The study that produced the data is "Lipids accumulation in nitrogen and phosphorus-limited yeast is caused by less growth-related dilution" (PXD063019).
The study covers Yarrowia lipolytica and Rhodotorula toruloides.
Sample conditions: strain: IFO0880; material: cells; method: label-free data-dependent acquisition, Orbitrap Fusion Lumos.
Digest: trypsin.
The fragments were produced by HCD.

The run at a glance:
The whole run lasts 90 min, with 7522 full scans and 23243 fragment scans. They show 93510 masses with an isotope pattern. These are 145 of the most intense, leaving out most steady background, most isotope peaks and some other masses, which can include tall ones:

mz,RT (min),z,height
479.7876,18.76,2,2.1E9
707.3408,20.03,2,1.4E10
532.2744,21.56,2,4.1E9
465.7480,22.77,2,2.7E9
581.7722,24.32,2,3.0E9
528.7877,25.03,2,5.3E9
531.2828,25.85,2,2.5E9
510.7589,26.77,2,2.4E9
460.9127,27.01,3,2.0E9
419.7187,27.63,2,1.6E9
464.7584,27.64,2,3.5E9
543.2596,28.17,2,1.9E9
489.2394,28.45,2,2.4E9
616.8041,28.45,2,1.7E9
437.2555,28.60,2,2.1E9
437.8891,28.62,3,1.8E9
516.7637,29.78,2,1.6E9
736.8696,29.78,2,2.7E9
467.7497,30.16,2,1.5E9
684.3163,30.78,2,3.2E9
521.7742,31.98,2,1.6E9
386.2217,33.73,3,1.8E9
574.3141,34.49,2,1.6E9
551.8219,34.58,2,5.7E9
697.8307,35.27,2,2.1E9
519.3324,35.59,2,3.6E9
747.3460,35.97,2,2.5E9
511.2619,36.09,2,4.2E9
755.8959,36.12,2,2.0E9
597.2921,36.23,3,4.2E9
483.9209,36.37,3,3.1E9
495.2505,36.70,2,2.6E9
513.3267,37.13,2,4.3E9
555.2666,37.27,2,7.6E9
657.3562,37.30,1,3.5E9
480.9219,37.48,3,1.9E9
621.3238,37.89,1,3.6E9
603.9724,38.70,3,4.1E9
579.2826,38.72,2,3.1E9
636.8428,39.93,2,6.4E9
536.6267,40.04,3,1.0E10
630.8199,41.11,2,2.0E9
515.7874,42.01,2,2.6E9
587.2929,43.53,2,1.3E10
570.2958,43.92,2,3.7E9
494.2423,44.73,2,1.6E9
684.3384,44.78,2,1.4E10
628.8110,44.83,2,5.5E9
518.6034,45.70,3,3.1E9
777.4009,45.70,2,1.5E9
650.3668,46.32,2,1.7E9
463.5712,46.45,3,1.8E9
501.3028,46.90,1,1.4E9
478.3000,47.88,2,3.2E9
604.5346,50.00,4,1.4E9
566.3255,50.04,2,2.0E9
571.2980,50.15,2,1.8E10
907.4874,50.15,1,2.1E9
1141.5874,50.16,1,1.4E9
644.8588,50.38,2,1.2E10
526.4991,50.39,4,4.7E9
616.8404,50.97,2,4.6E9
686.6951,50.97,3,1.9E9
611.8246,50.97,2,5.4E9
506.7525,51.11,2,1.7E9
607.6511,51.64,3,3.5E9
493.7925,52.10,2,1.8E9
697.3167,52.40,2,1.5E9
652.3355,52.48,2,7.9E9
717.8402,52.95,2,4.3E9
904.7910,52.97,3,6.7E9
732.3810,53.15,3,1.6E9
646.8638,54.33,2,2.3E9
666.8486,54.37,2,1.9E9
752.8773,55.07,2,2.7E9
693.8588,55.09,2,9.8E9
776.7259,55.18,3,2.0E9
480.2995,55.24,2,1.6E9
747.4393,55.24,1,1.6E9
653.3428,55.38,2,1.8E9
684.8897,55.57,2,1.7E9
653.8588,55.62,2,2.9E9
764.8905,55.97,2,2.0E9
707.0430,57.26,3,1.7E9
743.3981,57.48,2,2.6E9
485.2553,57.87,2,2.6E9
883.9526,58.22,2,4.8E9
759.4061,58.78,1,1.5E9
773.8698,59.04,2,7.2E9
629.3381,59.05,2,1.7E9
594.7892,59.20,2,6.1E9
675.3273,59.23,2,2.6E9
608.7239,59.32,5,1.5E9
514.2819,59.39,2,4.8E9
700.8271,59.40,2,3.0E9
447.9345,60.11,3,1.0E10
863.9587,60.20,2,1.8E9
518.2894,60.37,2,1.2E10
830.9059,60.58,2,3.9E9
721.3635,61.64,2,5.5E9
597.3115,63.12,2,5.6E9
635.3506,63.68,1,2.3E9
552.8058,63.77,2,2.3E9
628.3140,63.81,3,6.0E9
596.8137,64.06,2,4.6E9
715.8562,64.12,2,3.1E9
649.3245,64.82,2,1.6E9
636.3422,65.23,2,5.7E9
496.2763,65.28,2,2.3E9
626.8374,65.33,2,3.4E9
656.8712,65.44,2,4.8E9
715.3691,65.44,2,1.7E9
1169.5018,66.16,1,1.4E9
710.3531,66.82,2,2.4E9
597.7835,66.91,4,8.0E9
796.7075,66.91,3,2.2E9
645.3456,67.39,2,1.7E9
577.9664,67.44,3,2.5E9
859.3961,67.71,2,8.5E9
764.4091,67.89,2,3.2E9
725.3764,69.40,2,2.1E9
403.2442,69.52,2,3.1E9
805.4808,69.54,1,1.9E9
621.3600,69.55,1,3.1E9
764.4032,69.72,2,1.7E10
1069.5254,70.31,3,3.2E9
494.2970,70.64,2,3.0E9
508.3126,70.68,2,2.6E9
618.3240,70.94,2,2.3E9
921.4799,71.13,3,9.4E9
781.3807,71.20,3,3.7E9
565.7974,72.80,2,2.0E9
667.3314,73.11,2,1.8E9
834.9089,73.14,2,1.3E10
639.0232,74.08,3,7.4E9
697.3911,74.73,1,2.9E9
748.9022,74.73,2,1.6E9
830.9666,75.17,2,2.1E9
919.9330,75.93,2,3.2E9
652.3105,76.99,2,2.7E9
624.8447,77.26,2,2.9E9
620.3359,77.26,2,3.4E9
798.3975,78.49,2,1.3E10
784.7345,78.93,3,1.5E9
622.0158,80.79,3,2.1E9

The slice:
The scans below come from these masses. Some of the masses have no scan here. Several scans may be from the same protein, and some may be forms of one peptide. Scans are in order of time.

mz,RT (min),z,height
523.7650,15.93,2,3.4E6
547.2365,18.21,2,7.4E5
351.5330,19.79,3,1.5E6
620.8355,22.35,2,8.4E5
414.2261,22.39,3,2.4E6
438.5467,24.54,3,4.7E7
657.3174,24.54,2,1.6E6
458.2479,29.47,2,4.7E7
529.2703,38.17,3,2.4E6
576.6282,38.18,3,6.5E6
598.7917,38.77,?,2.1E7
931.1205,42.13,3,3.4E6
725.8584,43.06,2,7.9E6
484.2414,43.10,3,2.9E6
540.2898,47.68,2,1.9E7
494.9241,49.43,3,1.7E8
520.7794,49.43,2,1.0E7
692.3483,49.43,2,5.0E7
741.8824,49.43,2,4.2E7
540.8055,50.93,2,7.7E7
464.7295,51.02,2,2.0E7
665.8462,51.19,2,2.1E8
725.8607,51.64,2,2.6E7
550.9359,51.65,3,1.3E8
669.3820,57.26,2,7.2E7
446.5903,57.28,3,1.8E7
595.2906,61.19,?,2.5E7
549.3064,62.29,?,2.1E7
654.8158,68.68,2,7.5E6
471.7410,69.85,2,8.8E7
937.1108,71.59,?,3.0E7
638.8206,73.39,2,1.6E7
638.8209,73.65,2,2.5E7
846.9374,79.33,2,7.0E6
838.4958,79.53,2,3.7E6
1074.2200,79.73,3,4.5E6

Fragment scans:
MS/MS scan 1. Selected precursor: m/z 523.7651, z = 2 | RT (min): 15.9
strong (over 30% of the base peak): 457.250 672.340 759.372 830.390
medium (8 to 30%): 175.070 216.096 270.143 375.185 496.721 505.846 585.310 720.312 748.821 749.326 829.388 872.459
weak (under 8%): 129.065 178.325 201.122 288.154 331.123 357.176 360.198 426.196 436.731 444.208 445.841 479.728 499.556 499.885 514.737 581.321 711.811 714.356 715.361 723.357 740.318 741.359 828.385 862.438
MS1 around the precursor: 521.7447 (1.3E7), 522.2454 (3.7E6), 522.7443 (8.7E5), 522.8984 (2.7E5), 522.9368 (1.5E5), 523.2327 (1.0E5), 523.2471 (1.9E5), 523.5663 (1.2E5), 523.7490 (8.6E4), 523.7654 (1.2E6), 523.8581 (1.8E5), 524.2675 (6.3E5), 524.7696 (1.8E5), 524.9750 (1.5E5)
Peak labels: int GA = 129.065, b2 = 175.070, int SI = 201.122, int SQ = 216.096, b3-H2O = 270.143, b3 = 288.154, b4-H2O = 357.176, y4 = 360.198, b4 = 375.185, y9++ = 436.731, b5-H2O = 444.208, y5 = 457.250, y6 = 585.310, y7 = 672.340, y8-H2O = 741.359, y8 = 759.372, y9 = 872.459
Best hit: SSISSQPGAGR
Confidence in the match: 0.99
From: WD40-repeat-containing domain protein (AAT19DRAFT_11894, A0A2S9ZVW7)

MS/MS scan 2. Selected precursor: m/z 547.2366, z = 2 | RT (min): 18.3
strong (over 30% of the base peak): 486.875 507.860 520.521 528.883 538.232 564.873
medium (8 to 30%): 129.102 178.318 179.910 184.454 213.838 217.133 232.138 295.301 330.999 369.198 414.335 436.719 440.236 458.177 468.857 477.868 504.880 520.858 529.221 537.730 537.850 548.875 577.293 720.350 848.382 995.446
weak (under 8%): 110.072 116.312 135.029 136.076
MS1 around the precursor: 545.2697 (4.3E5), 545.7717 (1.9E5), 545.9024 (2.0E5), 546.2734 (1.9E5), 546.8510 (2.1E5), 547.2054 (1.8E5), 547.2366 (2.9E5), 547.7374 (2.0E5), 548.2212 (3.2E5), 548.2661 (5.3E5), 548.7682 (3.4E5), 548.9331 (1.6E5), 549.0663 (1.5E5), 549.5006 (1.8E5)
Peak labels: nothing assigned
Best hit: unknown

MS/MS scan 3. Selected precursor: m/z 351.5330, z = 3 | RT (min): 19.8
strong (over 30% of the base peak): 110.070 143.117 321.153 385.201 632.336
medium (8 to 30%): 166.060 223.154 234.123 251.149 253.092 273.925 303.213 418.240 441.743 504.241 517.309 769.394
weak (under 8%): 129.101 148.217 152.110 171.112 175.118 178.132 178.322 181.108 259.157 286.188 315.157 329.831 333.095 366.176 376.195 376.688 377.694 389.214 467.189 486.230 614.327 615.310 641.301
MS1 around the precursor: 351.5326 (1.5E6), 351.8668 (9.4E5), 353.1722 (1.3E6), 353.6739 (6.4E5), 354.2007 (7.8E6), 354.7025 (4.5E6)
Peak labels: immonium H = 110.070, y1-H2O = 129.101, a2 = 143.117, y2++ = 152.110, b2 = 171.112, int IH-CO = 223.154, int IH = 251.149, int HD = 253.092, y4++ = 259.157, y2-NH3 = 286.188, y2 = 303.213, int IHD = 366.176, y6-H2O++ = 376.195, y6-NH3++ = 376.688, y6++ = 385.201, y3 = 418.240, y7++ = 441.743, int HDVD = 467.189, int DVDR = 486.230, y4 = 517.309, y5-H2O = 614.327, y5-NH3 = 615.310, y5 = 632.336, y6 = 769.394
Best hit: GIIHDVDRK
Confidence in the match: 0.99
From: sphingolipid C(9)-methyltransferase (FGENESH: predicted gene_12.116, A0A0K3CNN6)

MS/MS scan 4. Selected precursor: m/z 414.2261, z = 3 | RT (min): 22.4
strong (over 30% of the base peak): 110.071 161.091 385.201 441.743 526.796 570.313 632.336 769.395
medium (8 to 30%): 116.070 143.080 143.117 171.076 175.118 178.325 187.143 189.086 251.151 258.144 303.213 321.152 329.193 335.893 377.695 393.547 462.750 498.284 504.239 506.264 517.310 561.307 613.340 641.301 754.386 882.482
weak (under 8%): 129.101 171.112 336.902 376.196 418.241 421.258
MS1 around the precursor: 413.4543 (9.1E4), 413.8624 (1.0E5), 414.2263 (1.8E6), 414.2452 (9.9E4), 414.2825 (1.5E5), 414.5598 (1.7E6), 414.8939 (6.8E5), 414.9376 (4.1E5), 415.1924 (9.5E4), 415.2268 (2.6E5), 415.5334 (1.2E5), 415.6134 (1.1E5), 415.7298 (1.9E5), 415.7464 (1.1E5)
Relative to scan 3, the neutral mass is about 188.08 Da heavier. Recurring here: scan 3's y2, y3, y4, y5, y6, y6++ and y7++.
Peak labels: immonium H = 110.071, y1-H2O = 129.101, int GI-CO = 143.117, a2 = 161.091, b2-H2O = 171.076, int GI = 171.112, b2 = 189.086, int IH = 251.151, int SGI = 258.144, y2 = 303.213, y6-H2O++ = 376.196, y6++ = 385.201, y3 = 418.241, int GIIH = 421.258, y7++ = 441.743, y8++ = 498.284, y4 = 517.310, y9++ = 526.796, y10-H2O++ = 561.307, y10++ = 570.313, y5 = 632.336, y6 = 769.395, y7 = 882.482
Best hit: TSGIIHDVDRK
Confidence in the match: 0.99
From: sphingolipid C(9)-methyltransferase (FGENESH: predicted gene_12.116, A0A0K3CNN6)

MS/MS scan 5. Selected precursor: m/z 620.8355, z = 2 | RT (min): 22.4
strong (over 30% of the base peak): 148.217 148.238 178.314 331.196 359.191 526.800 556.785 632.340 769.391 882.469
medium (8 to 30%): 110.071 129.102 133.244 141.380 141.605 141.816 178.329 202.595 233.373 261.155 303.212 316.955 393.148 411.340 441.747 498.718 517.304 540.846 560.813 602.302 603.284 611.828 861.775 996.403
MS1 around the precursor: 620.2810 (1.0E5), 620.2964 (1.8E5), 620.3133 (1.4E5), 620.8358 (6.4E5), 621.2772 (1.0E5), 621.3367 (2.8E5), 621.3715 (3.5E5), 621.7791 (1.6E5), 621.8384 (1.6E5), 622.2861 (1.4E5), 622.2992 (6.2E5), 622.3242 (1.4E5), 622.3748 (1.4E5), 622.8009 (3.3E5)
The same neutral mass as scan 4, at another charge and at about the same time. Recurring here: that scan's y2, y4, y5, y6, y7, y7++ and y9++.
Peak labels: immonium H = 110.071, y1-H2O = 129.102, y2 = 303.212, a4 = 331.196, b4 = 359.191, y7++ = 441.747, y4 = 517.304, y9++ = 526.800, precursor-H2O++ = 611.828, y5 = 632.340, y6 = 769.391, y7 = 882.469
Best hit: TSGIIHDVDRK
Confidence in the match: 0.99
From: sphingolipid C(9)-methyltransferase (FGENESH: predicted gene_12.116, A0A0K3CNN6)

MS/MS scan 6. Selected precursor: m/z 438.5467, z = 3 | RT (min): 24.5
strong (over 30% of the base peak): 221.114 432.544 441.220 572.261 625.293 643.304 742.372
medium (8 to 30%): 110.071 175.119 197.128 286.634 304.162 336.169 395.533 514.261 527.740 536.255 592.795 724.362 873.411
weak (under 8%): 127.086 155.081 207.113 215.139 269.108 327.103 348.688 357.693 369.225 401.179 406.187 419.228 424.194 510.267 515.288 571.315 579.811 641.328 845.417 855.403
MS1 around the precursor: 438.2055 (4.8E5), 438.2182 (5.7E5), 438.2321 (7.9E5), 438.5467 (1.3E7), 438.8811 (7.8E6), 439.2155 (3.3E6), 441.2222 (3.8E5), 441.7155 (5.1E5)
Peak labels: immonium H = 110.071, y1 = 175.119, a2 = 215.139, y3++ = 221.114, int MH = 269.108, y4++ = 286.634, y2 = 304.162, y5++ = 336.169, y9+++ = 395.533, int RED = 401.179, y3-NH3 = 424.194, precursor-H2O+++ = 432.544, y3 = 441.220, b4-H2O = 510.267, int IRED = 514.261, y8-NH3++ = 527.740, y8++ = 536.255, y4 = 572.261, y9++ = 592.795, b5-H2O = 625.293, b5 = 643.304, b6-H2O = 724.362, b6 = 742.372, a7 = 845.417, b7-H2O = 855.403, b7 = 873.411
Best hit: EIREDVMHER
Confidence in the match: 0.99
From: Uncharacterized protein (AAT19DRAFT_16243, A0A2T0A677)

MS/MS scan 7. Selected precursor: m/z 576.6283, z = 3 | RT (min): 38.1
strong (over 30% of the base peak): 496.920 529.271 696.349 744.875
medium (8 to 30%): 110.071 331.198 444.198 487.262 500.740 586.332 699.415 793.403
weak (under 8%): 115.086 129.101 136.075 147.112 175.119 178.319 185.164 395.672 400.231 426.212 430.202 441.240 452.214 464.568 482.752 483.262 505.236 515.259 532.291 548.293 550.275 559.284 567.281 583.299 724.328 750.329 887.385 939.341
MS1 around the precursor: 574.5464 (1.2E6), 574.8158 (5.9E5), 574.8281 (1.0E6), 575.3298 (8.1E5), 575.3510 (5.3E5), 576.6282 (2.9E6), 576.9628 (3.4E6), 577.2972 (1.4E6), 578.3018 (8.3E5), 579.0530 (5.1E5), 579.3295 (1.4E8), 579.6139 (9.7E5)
Peak labels: immonium H = 110.071, a2 = 115.086, y1 = 175.119, y4 = 400.231, y9++ = 483.262, y5 = 487.262, y14+++ = 496.920, y15+++ = 529.271, y11++ = 583.299, y6 = 586.332, y13++ = 696.349, y7 = 699.415, y14++ = 744.875, y15++ = 793.403
Best hit: AAPPPEAEEHLVSGAPR
Confidence in the match: 0.99
From: Proteophosphoglycan ppg4 (FGENESH: predicted gene_3.135, A0A0K3CAE1)

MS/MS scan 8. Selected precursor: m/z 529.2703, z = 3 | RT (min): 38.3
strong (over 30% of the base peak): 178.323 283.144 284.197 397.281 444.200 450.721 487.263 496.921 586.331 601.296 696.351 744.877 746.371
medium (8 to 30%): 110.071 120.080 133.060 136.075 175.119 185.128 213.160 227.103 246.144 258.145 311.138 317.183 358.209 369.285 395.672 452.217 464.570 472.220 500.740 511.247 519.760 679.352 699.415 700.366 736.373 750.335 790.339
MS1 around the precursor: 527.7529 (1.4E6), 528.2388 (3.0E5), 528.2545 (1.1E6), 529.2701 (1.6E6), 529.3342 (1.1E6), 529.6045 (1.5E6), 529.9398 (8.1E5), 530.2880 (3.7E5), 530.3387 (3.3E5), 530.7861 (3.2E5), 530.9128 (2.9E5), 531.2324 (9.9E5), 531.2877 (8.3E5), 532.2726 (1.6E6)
Against scan 7, this peptide measures about 142.07 Da lighter. The two peak together, so the shorter may have broken off the longer in the ion source. Shared peaks include that scan's y1, y5, y6, y7, y13++, y14++ and y14+++.
Peak labels: immonium H = 110.071, y1 = 175.119, b8++ = 444.200, y13+++ = 464.570, y5 = 487.263, y14+++ = 496.921, b9++ = 500.740, y6 = 586.331, y13++ = 696.351, y7 = 699.415, y14++ = 744.877, b7 = 750.335
Best hit: PPPEAEEHLVSGAPR
Confidence in the match: 0.99
From: Proteophosphoglycan ppg4 (FGENESH: predicted gene_3.135, A0A0K3CAE1)

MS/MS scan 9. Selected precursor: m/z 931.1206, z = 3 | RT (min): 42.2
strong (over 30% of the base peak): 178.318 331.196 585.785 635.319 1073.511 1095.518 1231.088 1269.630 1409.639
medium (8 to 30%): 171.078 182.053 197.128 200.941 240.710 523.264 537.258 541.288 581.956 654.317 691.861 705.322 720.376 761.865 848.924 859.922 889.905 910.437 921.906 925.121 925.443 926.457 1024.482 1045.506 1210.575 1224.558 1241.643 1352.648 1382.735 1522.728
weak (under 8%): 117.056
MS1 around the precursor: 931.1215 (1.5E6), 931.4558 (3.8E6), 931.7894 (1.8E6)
Peak labels: int PV = 197.128, y3 = 331.196, b13++ = 537.258, b7 = 541.288, b14++ = 585.785, b15++ = 635.319, y6 = 654.317, b16++ = 691.861, y15++ = 705.322, b17++ = 720.376, y16++ = 761.865, b20++ = 848.924, y18++ = 859.922, y9 = 910.437, precursor-H2O+++ = 925.121, precursor-NH3+++ = 925.443, y10 = 1024.482, b13 = 1073.511, y11 = 1095.518, y12 = 1224.558, b28++ = 1231.088, a15 = 1241.643, b15 = 1269.630, y15 = 1409.639, y16 = 1522.728
Best hit: AAGAGGRPGSSGFPVLGGAEANGAQGEHPSK
Confidence in the match: 0.90
From: WD40-repeat-containing domain protein (AAT19DRAFT_11894, A0A2S9ZVW7)

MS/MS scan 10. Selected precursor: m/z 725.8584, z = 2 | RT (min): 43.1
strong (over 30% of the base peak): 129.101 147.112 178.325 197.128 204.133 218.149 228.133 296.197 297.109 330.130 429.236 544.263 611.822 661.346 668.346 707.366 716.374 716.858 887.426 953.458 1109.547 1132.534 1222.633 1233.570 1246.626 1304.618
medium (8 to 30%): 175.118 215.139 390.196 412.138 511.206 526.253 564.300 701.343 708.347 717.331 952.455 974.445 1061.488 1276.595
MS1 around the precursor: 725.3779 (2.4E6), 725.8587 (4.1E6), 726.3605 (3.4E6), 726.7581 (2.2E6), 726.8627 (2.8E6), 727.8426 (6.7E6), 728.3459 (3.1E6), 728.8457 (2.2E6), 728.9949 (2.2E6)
Peak labels: y1-H2O = 129.101, y1 = 147.112, y2 = 218.149, y6 = 564.300, y12++ = 668.346, b6 = 701.343, precursor-H2O++ = 716.858, b7 = 887.426, b8 = 974.445, b9 = 1061.488, b10 = 1132.534, b11 = 1233.570, b12 = 1304.618
Best hit: DRGIQMWSSATAK
Confidence in the match: 0.98
From: WD40-repeat-containing domain protein (AAT19DRAFT_11894, A0A2S9ZVW7)

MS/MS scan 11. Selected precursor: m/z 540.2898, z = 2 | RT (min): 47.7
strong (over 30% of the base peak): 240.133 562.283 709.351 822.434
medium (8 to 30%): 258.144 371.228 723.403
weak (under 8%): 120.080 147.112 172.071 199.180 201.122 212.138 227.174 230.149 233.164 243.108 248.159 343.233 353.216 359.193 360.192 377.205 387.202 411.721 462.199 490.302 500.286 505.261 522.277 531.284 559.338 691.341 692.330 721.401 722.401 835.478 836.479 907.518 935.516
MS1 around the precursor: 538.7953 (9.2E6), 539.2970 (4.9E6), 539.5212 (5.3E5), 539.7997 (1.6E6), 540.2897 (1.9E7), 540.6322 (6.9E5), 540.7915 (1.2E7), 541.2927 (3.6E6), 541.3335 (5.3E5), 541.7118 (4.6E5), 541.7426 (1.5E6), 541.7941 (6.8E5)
Peak labels: immonium F = 120.080, y1 = 147.112, int LL-CO = 199.180, int SL = 201.122, int LL = 227.174, a3 = 230.149, b3-H2O = 240.133, y2 = 248.159, b3 = 258.144, a4 = 343.233, b4-H2O = 353.216, y3-H2O = 359.193, b4 = 371.228, y3 = 377.205, y7++ = 411.721, int FGQE = 462.199, b5-H2O = 500.286, y4 = 505.261, precursor-H2O++ = 531.284, y5 = 562.283, y6-H2O = 691.341, y6-NH3 = 692.330, y6 = 709.351, y7 = 822.434, y8 = 935.516
Best hit: GSLLFGQETK
Confidence in the match: 0.50
Alternative assignments: GSILFGQETK [0.50]
These differ only by I and L, which have the same mass.
From: RHTO0S17e01288g1_1 (RHTO0S_17e01288g, A0A061BG38)

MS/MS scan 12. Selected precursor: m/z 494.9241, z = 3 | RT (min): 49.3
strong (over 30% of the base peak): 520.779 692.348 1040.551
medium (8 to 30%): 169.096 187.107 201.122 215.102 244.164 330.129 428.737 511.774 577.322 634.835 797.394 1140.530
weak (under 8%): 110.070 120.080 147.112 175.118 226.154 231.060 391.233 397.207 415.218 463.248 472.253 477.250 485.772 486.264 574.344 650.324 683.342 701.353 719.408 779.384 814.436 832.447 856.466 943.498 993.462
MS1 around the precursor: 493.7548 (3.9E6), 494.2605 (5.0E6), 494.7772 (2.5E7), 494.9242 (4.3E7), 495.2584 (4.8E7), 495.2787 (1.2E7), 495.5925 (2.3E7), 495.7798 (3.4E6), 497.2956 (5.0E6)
Peak labels: immonium H = 110.070, immonium F = 120.080, y1 = 147.112, a2 = 187.107, b2 = 215.102, y2-H2O = 226.154, int DD = 231.060, y2 = 244.164, b3 = 330.129, y3 = 391.233, y7++ = 428.737, y8-H2O++ = 463.248, y8++ = 472.253, y9-H2O++ = 511.774, y9++ = 520.779, y10++ = 577.322, y11++ = 634.835, int PSHTNI = 650.324, y12-H2O++ = 683.342, y12++ = 692.348, y6 = 719.408, y7 = 856.466, y8 = 943.498, y9 = 1040.551
Best hit: VDDIPSHTNIFPK
Confidence in the match: 0.99
From: sphingolipid C(9)-methyltransferase (FGENESH: predicted gene_12.116, A0A0K3CNN6)

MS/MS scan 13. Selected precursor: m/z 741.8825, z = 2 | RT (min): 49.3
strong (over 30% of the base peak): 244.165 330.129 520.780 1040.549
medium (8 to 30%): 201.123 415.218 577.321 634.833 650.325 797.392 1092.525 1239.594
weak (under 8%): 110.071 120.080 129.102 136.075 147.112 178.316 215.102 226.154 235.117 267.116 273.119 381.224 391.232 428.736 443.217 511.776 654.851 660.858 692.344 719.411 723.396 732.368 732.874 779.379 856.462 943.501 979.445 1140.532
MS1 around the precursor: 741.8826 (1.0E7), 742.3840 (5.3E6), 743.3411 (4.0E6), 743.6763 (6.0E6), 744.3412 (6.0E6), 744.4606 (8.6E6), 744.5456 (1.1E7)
Same neutral mass as scan 12, in a different charge state and at about the same time. Recurring here: that scan's y7, y7++, y8, y9, y9++, y10++, y11++ and y12++.
Peak labels: immonium H = 110.071, immonium F = 120.080, y1-H2O = 129.102, y1 = 147.112, b2 = 215.102, y2-H2O = 226.154, y2 = 244.165, b3 = 330.129, y3 = 391.232, a4 = 415.218, y7++ = 428.736, b4 = 443.217, y9-H2O++ = 511.776, y9++ = 520.780, y10++ = 577.321, y11++ = 634.833, int PSHTNI = 650.325, y12++ = 692.344, y6 = 719.411, precursor-H2O++ = 732.874, y7 = 856.462, y8 = 943.501, b9 = 979.445, y9 = 1040.549, b10 = 1092.525, b11 = 1239.594
Best hit: VDDIPSHTNIFPK
Confidence in the match: 0.99
From: sphingolipid C(9)-methyltransferase (FGENESH: predicted gene_12.116, A0A0K3CNN6)

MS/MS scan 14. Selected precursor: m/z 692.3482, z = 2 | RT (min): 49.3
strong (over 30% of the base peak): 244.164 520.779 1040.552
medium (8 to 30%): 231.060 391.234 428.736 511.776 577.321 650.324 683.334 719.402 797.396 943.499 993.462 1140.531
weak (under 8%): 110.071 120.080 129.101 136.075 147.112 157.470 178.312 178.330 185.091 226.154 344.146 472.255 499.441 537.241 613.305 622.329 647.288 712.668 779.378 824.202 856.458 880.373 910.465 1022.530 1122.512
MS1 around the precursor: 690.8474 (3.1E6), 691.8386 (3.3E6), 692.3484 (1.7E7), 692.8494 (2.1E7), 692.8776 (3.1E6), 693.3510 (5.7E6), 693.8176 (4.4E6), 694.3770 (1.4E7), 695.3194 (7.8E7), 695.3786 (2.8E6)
Compared with scan 13, this peptide measures about 99.07 Da lighter. The two peak together, so the shorter may have broken off the longer in the ion source. Shared peaks include scan 13's y3, y6, y7, y7++, y8, y9, y9++ and y10++. Shifted by that mass: that scan's b3 to 231.060 (b2 here), b4 to 344.146 (b3 here), b9 to 880.373 (b8 here), b10 to 993.462 (b9 here), b11 to 1140.531 (b10 here).
Peak labels: immonium H = 110.071, immonium F = 120.080, y1-H2O = 129.101, y1 = 147.112, int PS = 185.091, y2-H2O = 226.154, b2 = 231.060, y2 = 244.164, b3 = 344.146, y3 = 391.234, y7++ = 428.736, y8++ = 472.255, y9-H2O++ = 511.776, y9++ = 520.779, int PSHTN = 537.241, y10++ = 577.321, b6-H2O = 647.288, int PSHTNI = 650.324, precursor-H2O++ = 683.334, y6 = 719.402, y7 = 856.458, b8 = 880.373, y8 = 943.499, b9 = 993.462, y9-H2O = 1022.530, y9 = 1040.552, b10-H2O = 1122.512, b10 = 1140.531
Best hit: DDIPSHTNIFPK
Confidence in the match: 0.99
From: sphingolipid C(9)-methyltransferase (FGENESH: predicted gene_12.116, A0A0K3CNN6)

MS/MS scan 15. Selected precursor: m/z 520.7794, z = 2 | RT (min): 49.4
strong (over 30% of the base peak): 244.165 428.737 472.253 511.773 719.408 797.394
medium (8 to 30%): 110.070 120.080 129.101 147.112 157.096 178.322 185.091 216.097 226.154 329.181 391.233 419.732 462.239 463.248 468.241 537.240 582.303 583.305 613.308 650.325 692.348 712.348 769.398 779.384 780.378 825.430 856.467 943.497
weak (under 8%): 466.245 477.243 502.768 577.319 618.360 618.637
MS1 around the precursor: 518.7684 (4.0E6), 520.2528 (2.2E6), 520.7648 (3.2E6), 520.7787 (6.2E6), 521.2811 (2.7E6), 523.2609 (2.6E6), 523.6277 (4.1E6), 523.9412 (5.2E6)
Against scan 14, the neutral mass is about 343.14 Da lighter. The two peak together, so the shorter may have broken off the longer in the ion source. Shared peaks include that scan's y1, y2, y3, y6, y7, y7++, y8 and y8++. Moved by the same mass: scan 14's b8 to 537.240 (b5 here), b9 to 650.325 (b6 here), b10 to 797.394 (b7 here).
Peak labels: immonium H = 110.070, immonium F = 120.080, y1-H2O = 129.101, y1 = 147.112, a2 = 157.096, b2 = 185.091, int TN = 216.097, y2-H2O = 226.154, y2 = 244.165, int TNI = 329.181, y3 = 391.233, y7-H2O++ = 419.732, y7++ = 428.737, y8-H2O++ = 463.248, y8++ = 472.253, precursor-H2O++ = 511.773, b5 = 537.240, y5 = 618.360, b6 = 650.325, y6 = 719.408, a7 = 769.398, b7-H2O = 779.384, b7 = 797.394, y7 = 856.467, y8 = 943.497
Best hit: PSHTNIFPK
Confidence in the match: 0.99
From: sphingolipid C(9)-methyltransferase (FGENESH: predicted gene_12.116, A0A0K3CNN6)

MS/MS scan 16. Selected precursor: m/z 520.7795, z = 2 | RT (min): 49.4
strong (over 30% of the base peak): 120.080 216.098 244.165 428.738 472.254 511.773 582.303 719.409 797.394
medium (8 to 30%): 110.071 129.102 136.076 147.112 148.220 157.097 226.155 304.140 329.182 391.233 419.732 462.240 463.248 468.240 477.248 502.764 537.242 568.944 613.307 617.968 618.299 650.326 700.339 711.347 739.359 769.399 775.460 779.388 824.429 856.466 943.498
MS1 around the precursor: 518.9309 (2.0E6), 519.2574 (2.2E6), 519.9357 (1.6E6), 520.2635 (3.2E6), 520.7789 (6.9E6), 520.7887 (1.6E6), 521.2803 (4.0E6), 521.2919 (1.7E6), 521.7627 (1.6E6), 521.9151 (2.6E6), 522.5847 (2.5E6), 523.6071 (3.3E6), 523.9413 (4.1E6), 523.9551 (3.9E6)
Same precursor as scan 15 and at about the same time. Recurring here: that scan's y1, y2, y3, y6, y7, y7++, y8 and y8++.
Peak labels: immonium H = 110.071, immonium F = 120.080, y1-H2O = 129.102, y1 = 147.112, a2 = 157.097, int TN = 216.098, y2-H2O = 226.155, y2 = 244.165, b3-H2O = 304.140, int TNI = 329.182, y3 = 391.233, y7-H2O++ = 419.732, y7++ = 428.738, y8-H2O++ = 463.248, y8++ = 472.254, precursor-H2O++ = 511.773, b5 = 537.242, b6 = 650.326, y6 = 719.409, a7 = 769.399, b7-H2O = 779.388, b7 = 797.394, y7 = 856.466, y8 = 943.498
Best hit: PSHTNIFPK
Confidence in the match: 0.99
From: sphingolipid C(9)-methyltransferase (FGENESH: predicted gene_12.116, A0A0K3CNN6)

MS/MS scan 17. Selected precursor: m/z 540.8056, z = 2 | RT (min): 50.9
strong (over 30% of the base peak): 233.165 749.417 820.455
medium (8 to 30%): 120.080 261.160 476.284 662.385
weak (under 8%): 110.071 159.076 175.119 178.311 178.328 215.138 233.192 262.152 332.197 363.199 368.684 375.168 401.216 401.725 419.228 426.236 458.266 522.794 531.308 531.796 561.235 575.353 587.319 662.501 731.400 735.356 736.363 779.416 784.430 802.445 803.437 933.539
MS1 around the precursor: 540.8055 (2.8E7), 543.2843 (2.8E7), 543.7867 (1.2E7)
Peak labels: immonium F = 120.080, int AS = 159.076, y1 = 175.119, int IT = 215.138, a2 = 233.165, b2 = 261.160, y2 = 262.152, b3 = 332.197, y3 = 363.199, b4-H2O = 401.216, y8-H2O++ = 401.725, b4 = 419.228, y4 = 476.284, y5 = 575.353, b6-H2O = 587.319, y6 = 662.385, y7-H2O = 731.400, y7 = 749.417, y8-H2O = 802.445, y8 = 820.455, y9 = 933.539
Best hit: FLASSVITSR
Confidence in the match: 0.99
From: sphingolipid C(9)-methyltransferase (FGENESH: predicted gene_12.116, A0A0K3CNN6)

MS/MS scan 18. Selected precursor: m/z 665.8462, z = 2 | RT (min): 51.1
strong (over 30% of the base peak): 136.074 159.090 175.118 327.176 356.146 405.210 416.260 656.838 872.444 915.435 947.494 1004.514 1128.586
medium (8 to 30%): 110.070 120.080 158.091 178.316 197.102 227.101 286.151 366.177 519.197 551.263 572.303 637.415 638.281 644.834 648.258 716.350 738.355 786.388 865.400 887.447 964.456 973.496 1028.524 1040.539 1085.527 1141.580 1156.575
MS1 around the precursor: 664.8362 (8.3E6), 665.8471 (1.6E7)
Peak labels: immonium F = 120.080, y1-NH3 = 158.091, y1 = 175.118, y3-NH3 = 286.151, b3 = 327.176, y4 = 416.260, b6-NH3 = 551.263, y11-NH3++ = 572.303, precursor-H2O++ = 656.838, b8 = 786.388, b9 = 915.435, y9 = 947.494, y10 = 1004.514, b10 = 1028.524, b11 = 1085.527, b12 = 1156.575
Best hit: (ac)-AGRGPSFAELGAR
Confidence in the match: 0.99
From: Prohibitin (AAT19DRAFT_9801, A0A2T0A100)

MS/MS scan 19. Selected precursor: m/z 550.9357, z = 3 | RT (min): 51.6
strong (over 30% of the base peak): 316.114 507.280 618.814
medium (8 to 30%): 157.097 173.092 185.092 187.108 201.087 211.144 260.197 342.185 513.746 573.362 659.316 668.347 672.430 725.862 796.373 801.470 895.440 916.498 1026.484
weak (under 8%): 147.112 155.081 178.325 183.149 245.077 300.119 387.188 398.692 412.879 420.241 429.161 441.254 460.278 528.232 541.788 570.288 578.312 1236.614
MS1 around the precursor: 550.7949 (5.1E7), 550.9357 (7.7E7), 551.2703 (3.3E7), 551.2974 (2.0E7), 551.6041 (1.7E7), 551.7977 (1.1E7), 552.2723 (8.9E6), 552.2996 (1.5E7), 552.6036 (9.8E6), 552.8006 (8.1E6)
Peak labels: a2 = 173.092, int PL-CO = 183.149, b2 = 201.087, int PL = 211.144, int ED = 245.077, b3 = 316.114, int PLM = 342.185, y6++ = 398.692, int VPLM = 441.254, y8++ = 513.746, y9++ = 570.288, int PLMVH = 578.312, y10++ = 618.814, y5 = 659.316, y11++ = 668.347, y12++ = 725.862, y6 = 796.373, y7 = 895.440, y8 = 1026.484, y10 = 1236.614
Best hit: AEDVPLMVHGTYYR
Confidence in the match: 0.99
From: 2'-phosphotransferase (FGENESH: predicted gene_2.203, A0A0K3C8H9)
Likely also present: SPDEVIAEIK, 2+, precursor 550.79. Ions: y1 = 147.112, b2 = 185.092, y2 = 260.197, b3 = 300.119, b4 = 429.161, y4 = 460.278, b5 = 528.232, y5 = 573.362, y6 = 672.430, y7 = 801.470, y8 = 916.498

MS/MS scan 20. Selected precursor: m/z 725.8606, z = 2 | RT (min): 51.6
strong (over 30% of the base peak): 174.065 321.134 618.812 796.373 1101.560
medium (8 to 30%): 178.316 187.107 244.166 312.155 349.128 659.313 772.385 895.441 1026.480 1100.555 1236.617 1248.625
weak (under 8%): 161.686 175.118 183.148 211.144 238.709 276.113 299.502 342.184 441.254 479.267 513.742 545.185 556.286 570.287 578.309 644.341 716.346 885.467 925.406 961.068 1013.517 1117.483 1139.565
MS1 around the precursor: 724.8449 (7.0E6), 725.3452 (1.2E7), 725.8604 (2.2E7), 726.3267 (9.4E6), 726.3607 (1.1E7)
Relative to scan 19, the neutral mass is about 200.08 Da lighter. The two peak together, so the shorter may have broken off the longer in the ion source. Recurring here: that scan's y5, y6, y7, y8, y8++, y9++, y10 and y10++.
Peak labels: y1 = 175.118, int PL-CO = 183.148, a2 = 187.107, int PL = 211.144, b3 = 312.155, int PLM = 342.184, int VPLM = 441.254, y8++ = 513.742, y9++ = 570.287, int PLMVH = 578.309, y10++ = 618.812, y5 = 659.313, y6 = 796.373, y7 = 895.441, y8 = 1026.480, y9 = 1139.565, y10 = 1236.617
Best hit: DVPLMVHGTYYR
Confidence in the match: 0.99
From: 2'-phosphotransferase (FGENESH: predicted gene_2.203, A0A0K3C8H9)

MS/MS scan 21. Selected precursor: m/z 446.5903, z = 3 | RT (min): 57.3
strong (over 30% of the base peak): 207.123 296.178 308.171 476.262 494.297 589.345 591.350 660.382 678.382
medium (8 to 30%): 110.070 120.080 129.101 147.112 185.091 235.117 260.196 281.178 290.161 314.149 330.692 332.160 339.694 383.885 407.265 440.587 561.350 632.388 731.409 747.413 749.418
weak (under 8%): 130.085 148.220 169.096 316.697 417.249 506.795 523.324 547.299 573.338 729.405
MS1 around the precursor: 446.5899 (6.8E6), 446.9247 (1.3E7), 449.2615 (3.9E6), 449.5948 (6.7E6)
Peak labels: immonium H = 110.070, immonium F = 120.080, y1-H2O = 129.101, y1-NH3 = 130.085, y1 = 147.112, int PA = 169.096, int SP = 185.091, int HP-CO = 207.123, int HP = 235.117, y2 = 260.196, b3-H2O = 290.161, y5++ = 296.178, b3 = 308.171, int PSF-H2O = 314.149, b7++ = 330.692, int PSF = 332.160, y6++ = 339.694, y3 = 407.265, precursor-H2O+++ = 440.587, b5 = 476.262, y4 = 494.297, y10-H2O++ = 506.795, a6 = 561.350, y5-H2O = 573.338, b6 = 589.345, y5 = 591.350, a7 = 632.388, b7 = 660.382, y6 = 678.382, b8-H2O = 729.405, y7-H2O = 731.409, b8 = 747.413, y7 = 749.418
Best hit: GLHPALASPSFLK
Confidence in the match: 0.99
From: RHTO0S14e05160g1_1 (RHTO0S_14e05160g, A0A061BKN3)

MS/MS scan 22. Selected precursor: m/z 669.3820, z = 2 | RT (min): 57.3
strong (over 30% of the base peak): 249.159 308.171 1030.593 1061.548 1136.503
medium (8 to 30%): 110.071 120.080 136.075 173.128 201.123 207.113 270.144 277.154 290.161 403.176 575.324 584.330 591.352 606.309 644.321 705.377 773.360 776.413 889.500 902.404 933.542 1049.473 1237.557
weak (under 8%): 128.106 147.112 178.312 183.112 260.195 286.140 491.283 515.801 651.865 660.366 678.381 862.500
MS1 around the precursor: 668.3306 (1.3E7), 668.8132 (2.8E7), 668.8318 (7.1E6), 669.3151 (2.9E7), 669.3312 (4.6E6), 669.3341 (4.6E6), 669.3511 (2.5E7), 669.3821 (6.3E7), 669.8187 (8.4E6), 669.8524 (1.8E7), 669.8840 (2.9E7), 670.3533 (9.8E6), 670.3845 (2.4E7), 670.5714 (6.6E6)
The same neutral mass as scan 21, in a different charge state and at about the same time. The peaks in common include that scan's b3, y1, y2, y5 and y6.
Peak labels: immonium H = 110.071, immonium F = 120.080, y1 = 147.112, y2 = 260.195, b3-H2O = 290.161, b3 = 308.171, y10++ = 515.801, y11-H2O++ = 575.324, y11++ = 584.330, y5 = 591.352, y6 = 678.381, y8 = 862.500, y9 = 933.542, y10 = 1030.593
Best hit: GLHPALASPSFLK
Confidence in the match: 0.99
From: RHTO0S14e05160g1_1 (RHTO0S_14e05160g, A0A061BKN3)
Likely also present: VTSFEEQLC(nem)R, 2+, precursor 668.81. Ions: b2 = 201.123, y2 = 403.176, y4 = 644.321, y5 = 773.360, y6 = 902.404, y7 = 1049.473, y8 = 1136.503, y9 = 1237.557

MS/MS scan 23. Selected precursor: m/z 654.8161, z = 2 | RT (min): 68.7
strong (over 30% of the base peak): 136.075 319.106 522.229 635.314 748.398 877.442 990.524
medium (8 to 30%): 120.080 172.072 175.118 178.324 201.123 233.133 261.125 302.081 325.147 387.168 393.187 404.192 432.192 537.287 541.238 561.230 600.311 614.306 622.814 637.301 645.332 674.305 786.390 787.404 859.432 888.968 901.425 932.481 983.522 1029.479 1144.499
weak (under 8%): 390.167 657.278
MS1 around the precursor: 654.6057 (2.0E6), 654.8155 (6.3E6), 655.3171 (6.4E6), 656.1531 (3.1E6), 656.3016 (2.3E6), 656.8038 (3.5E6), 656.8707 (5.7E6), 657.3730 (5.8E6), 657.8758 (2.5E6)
Peak labels: b2 = 172.072, y1 = 175.118, int M(ox)L-CO = 233.133, int M(ox)L = 261.125, b3-NH3 = 302.081, b3 = 319.106, int M(ox)LE = 390.167, y2 = 393.187, b4 = 432.192, y3 = 522.229, b5 = 561.230, precursor-CH4SO++ = 622.814, y4 = 635.314, y5 = 748.398, b7 = 787.404, y6-H2O = 859.432, y6 = 877.442, y7 = 990.524
Best hit: GNM(ox)LELLEW(diox)R
Confidence in the match: 0.90
From: sphingolipid C(9)-methyltransferase (FGENESH: predicted gene_12.116, A0A0K3CNN6)

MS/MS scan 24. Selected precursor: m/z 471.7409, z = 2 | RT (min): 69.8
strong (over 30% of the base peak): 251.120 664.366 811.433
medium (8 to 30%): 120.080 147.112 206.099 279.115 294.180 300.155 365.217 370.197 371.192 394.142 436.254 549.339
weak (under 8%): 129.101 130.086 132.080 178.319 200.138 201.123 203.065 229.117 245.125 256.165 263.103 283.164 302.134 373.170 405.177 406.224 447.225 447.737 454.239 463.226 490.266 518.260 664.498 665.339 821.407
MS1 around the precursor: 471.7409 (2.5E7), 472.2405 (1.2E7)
Peak labels: immonium F = 120.080, y1-H2O = 129.101, y1-NH3 = 130.086, y1 = 147.112, int DI-CO = 201.123, int DI = 229.117, a2 = 251.120, int IAA = 256.165, int FD = 263.103, b2 = 279.115, y2 = 294.180, int DIA = 300.155, y3 = 365.217, int DIAA = 371.192, b3 = 394.142, y7++ = 406.224, y4 = 436.254, int FDIA = 447.225, precursor-NH3++ = 463.226, y5 = 549.339, y6 = 664.366, y7 = 811.433
Best hit: MFDIAAFK
Confidence in the match: 0.99
From: WD40-repeat-containing domain protein (AAT19DRAFT_11894, A0A2S9ZVW7)

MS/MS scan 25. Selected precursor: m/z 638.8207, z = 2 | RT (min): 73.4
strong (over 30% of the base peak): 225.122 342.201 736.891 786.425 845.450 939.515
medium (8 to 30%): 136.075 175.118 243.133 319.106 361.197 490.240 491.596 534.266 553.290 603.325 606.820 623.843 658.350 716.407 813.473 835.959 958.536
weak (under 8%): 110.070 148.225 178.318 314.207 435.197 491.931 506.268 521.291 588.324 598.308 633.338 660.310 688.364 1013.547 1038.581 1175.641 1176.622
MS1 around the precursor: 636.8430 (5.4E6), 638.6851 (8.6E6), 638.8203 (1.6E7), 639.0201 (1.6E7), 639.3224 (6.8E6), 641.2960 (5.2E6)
Relative to scan 23, this peptide measures about 31.99 Da lighter. Recurring here: scan 23's b3 and y1. Moved by the same mass: that scan's y2 to 361.197, y3 to 490.240, y4 to 603.325, y5 to 716.407, y6 to 845.450.
Peak labels: y1 = 175.118, b3 = 319.106, y2 = 361.197, y3 = 490.240, y8-CH4SO++ = 521.291, y8++ = 553.290, y4 = 603.325, precursor-CH4SO++ = 606.820, y5 = 716.407, y6 = 845.450, y7 = 958.536
Best hit: GNM(ox)LELLEWR
Confidence in the match: 0.99
From: sphingolipid C(9)-methyltransferase (FGENESH: predicted gene_12.116, A0A0K3CNN6)

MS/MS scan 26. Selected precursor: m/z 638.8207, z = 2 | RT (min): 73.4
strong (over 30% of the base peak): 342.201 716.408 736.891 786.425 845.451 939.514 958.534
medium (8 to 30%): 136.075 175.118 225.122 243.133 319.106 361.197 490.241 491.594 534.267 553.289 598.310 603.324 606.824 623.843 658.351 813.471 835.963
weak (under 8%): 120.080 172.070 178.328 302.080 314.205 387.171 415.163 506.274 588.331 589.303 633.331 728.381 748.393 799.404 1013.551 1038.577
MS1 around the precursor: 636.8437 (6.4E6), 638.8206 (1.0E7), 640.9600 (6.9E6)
The same precursor as scan 25 and at about the same time. Shared peaks include scan 25's y1, y2, y3, y4, y5, y6, y7 and y8++.
Peak labels: b2 = 172.070, y1 = 175.118, b3-NH3 = 302.080, b3 = 319.106, y2 = 361.197, b4-NH3 = 415.163, y3 = 490.241, y8++ = 553.289, y4 = 603.324, precursor-CH4SO++ = 606.824, y5 = 716.408, y6 = 845.451, y7 = 958.534
Best hit: GNM(ox)LELLEWR
Confidence in the match: 0.99
From: sphingolipid C(9)-methyltransferase (FGENESH: predicted gene_12.116, A0A0K3CNN6)

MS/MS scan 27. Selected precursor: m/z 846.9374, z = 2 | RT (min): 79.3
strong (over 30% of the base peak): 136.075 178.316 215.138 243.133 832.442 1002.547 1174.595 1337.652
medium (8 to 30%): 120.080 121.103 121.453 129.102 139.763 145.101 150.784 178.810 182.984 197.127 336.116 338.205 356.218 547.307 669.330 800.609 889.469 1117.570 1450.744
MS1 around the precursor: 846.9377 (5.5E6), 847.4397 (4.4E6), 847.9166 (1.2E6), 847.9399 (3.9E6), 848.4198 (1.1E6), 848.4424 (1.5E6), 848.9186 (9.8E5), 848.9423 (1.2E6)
Peak labels: y1-H2O = 129.102, immonium Y = 136.075, a2 = 215.138, b2 = 243.133, int YGD = 336.116, b3-H2O = 338.205, b3 = 356.218, y5 = 547.307, y13++ = 669.330, y8 = 832.442, y10 = 1002.547, y11 = 1117.570, y12 = 1174.595, y13 = 1337.652, y14 = 1450.744
Best hit: EIIYGDGLGDISEALK
Confidence in the match: 0.90
From: Proteophosphoglycan ppg4 (FGENESH: predicted gene_6.331, A0A0K3CF14)

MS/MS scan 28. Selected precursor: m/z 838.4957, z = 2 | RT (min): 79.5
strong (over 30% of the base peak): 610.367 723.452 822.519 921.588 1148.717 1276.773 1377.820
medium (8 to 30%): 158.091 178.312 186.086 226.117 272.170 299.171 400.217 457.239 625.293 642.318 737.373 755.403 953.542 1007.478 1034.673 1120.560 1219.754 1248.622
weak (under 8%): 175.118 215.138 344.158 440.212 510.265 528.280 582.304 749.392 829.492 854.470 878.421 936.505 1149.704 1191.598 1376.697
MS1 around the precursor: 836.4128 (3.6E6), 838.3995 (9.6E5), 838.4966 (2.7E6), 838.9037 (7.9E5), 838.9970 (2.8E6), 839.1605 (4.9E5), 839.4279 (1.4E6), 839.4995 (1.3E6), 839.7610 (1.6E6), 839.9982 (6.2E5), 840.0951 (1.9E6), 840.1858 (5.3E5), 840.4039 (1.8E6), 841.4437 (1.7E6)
Peak labels: a2 = 158.091, y1 = 175.118, b2 = 186.086, int LT = 215.138, int PAG = 226.117, y2 = 272.170, b3 = 299.171, int TGAN = 344.158, b4 = 400.217, b5-NH3 = 440.212, b5 = 457.239, b6-H2O = 510.265, b6 = 528.280, y6 = 610.367, b7-NH3 = 625.293, b7 = 642.318, y7 = 723.452, b8 = 755.403, y8 = 822.519, precursor-H2O++ = 829.492, b9 = 854.470, y9 = 921.588, b10-NH3 = 936.505, b10 = 953.542, y10 = 1034.673, y11 = 1148.717, y12 = 1219.754, y13 = 1276.773, y14 = 1377.820
Best hit: NALTGANIVVIPAGIPR
Confidence in the match: 0.99
From: malate dehydrogenase (B0I71DRAFT_126927, A0A371CEM9, Yarrowia lipolytica)

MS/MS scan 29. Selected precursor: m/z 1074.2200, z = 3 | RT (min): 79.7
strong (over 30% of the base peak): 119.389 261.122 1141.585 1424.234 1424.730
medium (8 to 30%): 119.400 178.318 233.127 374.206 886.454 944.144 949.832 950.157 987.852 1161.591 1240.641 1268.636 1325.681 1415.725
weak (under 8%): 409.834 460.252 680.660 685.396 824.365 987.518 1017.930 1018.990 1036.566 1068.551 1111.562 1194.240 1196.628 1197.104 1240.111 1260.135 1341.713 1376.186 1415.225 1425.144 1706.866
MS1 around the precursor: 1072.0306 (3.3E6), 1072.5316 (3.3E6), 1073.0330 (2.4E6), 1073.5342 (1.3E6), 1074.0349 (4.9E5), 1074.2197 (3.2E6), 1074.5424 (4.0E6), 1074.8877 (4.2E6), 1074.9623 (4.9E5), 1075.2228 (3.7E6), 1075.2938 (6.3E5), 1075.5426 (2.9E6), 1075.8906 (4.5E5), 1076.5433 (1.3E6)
Peak labels: a2 = 233.127, b2 = 261.122, b3 = 374.206, y4 = 460.252, b6 = 685.396, y8 = 886.454, y9 = 987.518, precursor-NH3+++ = 1068.551, y22++ = 1111.562, y11 = 1141.585, y24++ = 1196.628, y25++ = 1240.111, y12 = 1240.641, y26-NH3++ = 1260.135, y26++ = 1268.636, y13 = 1341.713, y29-H2O++ = 1415.225, y29-NH3++ = 1415.725, y29++ = 1424.234, y29++ isotope = 1424.730
Best hit: PYLPTIGSAVSVVSGADQHTVPGTPISETPSR
Confidence in the match: 0.90
From: Proteophosphoglycan ppg4 (FGENESH: predicted gene_6.331, A0A0K3CF14)

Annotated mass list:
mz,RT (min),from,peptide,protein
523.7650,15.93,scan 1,SSISSQPGAGR,WD40-repeat-containing domain protein (A0A2S9ZVW7)
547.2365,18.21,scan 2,unknown,-
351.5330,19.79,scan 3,GIIHDVDRK,sphingolipid C(9)-methyltransferase (A0A0K3CNN6)
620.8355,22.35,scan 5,TSGIIHDVDRK,sphingolipid C(9)-methyltransferase (A0A0K3CNN6)
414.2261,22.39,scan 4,TSGIIHDVDRK,sphingolipid C(9)-methyltransferase (A0A0K3CNN6)
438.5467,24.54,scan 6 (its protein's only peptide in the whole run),EIREDVMHER,Uncharacterized protein (A0A2T0A677) (rests on one peptide)
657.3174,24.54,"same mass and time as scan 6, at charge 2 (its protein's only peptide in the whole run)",EIREDVMHER,Uncharacterized protein (A0A2T0A677) (rests on one peptide)
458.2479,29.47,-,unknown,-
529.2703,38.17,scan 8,PPPEAEEHLVSGAPR,Proteophosphoglycan ppg4 (A0A0K3CAE1)
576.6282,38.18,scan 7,AAPPPEAEEHLVSGAPR,Proteophosphoglycan ppg4 (A0A0K3CAE1)
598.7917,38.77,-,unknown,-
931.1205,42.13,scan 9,AAGAGGRPGSSGFPVLGGAEANGAQGEHPSK,WD40-repeat-containing domain protein (A0A2S9ZVW7)
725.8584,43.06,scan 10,DRGIQMWSSATAK,WD40-repeat-containing domain protein (A0A2S9ZVW7)
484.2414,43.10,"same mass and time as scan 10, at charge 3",DRGIQMWSSATAK,WD40-repeat-containing domain protein (A0A2S9ZVW7)
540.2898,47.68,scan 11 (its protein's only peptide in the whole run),GSLLFGQETK (I or L uncertain),RHTO0S17e01288g1_1 (A0A061BG38) (rests on one peptide)
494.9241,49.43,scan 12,VDDIPSHTNIFPK,sphingolipid C(9)-methyltransferase (A0A0K3CNN6)
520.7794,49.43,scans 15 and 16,PSHTNIFPK,sphingolipid C(9)-methyltransferase (A0A0K3CNN6)
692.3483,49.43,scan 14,DDIPSHTNIFPK,sphingolipid C(9)-methyltransferase (A0A0K3CNN6)
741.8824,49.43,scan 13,VDDIPSHTNIFPK,sphingolipid C(9)-methyltransferase (A0A0K3CNN6)
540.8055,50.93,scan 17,FLASSVITSR,sphingolipid C(9)-methyltransferase (A0A0K3CNN6)
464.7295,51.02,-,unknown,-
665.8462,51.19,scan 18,(ac)-AGRGPSFAELGAR,Prohibitin (A0A2T0A100)
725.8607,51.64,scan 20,DVPLMVHGTYYR,2'-phosphotransferase (A0A0K3C8H9)
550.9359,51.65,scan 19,AEDVPLMVHGTYYR,2'-phosphotransferase (A0A0K3C8H9)
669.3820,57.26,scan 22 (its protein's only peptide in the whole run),GLHPALASPSFLK,RHTO0S14e05160g1_1 (A0A061BKN3) (rests on one peptide)
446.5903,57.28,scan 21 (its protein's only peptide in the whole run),GLHPALASPSFLK,RHTO0S14e05160g1_1 (A0A061BKN3) (rests on one peptide)
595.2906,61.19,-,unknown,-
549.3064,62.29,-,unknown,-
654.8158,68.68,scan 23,GNM(ox)LELLEW(diox)R,sphingolipid C(9)-methyltransferase (A0A0K3CNN6)
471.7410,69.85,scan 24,MFDIAAFK,WD40-repeat-containing domain protein (A0A2S9ZVW7)
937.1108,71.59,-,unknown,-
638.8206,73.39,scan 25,GNM(ox)LELLEWR,sphingolipid C(9)-methyltransferase (A0A0K3CNN6)
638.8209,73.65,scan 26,GNM(ox)LELLEWR,sphingolipid C(9)-methyltransferase (A0A0K3CNN6)
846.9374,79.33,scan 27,EIIYGDGLGDISEALK,Proteophosphoglycan ppg4 (A0A0K3CF14)
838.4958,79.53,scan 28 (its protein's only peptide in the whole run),NALTGANIVVIPAGIPR,malate dehydrogenase (A0A371CEM9) (rests on one peptide)
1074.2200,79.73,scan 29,PYLPTIGSAVSVVSGADQHTVPGTPISETPSR,Proteophosphoglycan ppg4 (A0A0K3CF14)

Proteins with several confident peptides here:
- Scans 1, 9, 10 and 24: 4 peptides of WD40-repeat-containing domain protein (AAT19DRAFT_11894, A0A2S9ZVW7). These scans cover residues 191-232, 557-564 and 613-625 of its 669 residues.
- Scans 3, 4, 5, 12, 13, 14, 15, 16, 17, 23, 25 and 26: 7 peptides of sphingolipid C(9)-methyltransferase (FGENESH: predicted gene_12.116, A0A0K3CNN6). These scans cover residues 138-147, 205-215, 433-442 and 463-475 of its 484 residues.
- Scans 7 and 8: 2 peptides of Proteophosphoglycan ppg4 (FGENESH: predicted gene_3.135, A0A0K3CAE1). These scans cover residues 432-448 of its 505 residues.
- Scans 19 and 20: 2 peptides of 2'-phosphotransferase (FGENESH: predicted gene_2.203, A0A0K3C8H9). These scans cover residues 137-150 of its 246 residues.
- Scans 27 and 29: 2 peptides of Proteophosphoglycan ppg4 (FGENESH: predicted gene_6.331, A0A0K3CF14). These scans cover residues 981-1012 and 1197-1212 of its 1643 residues.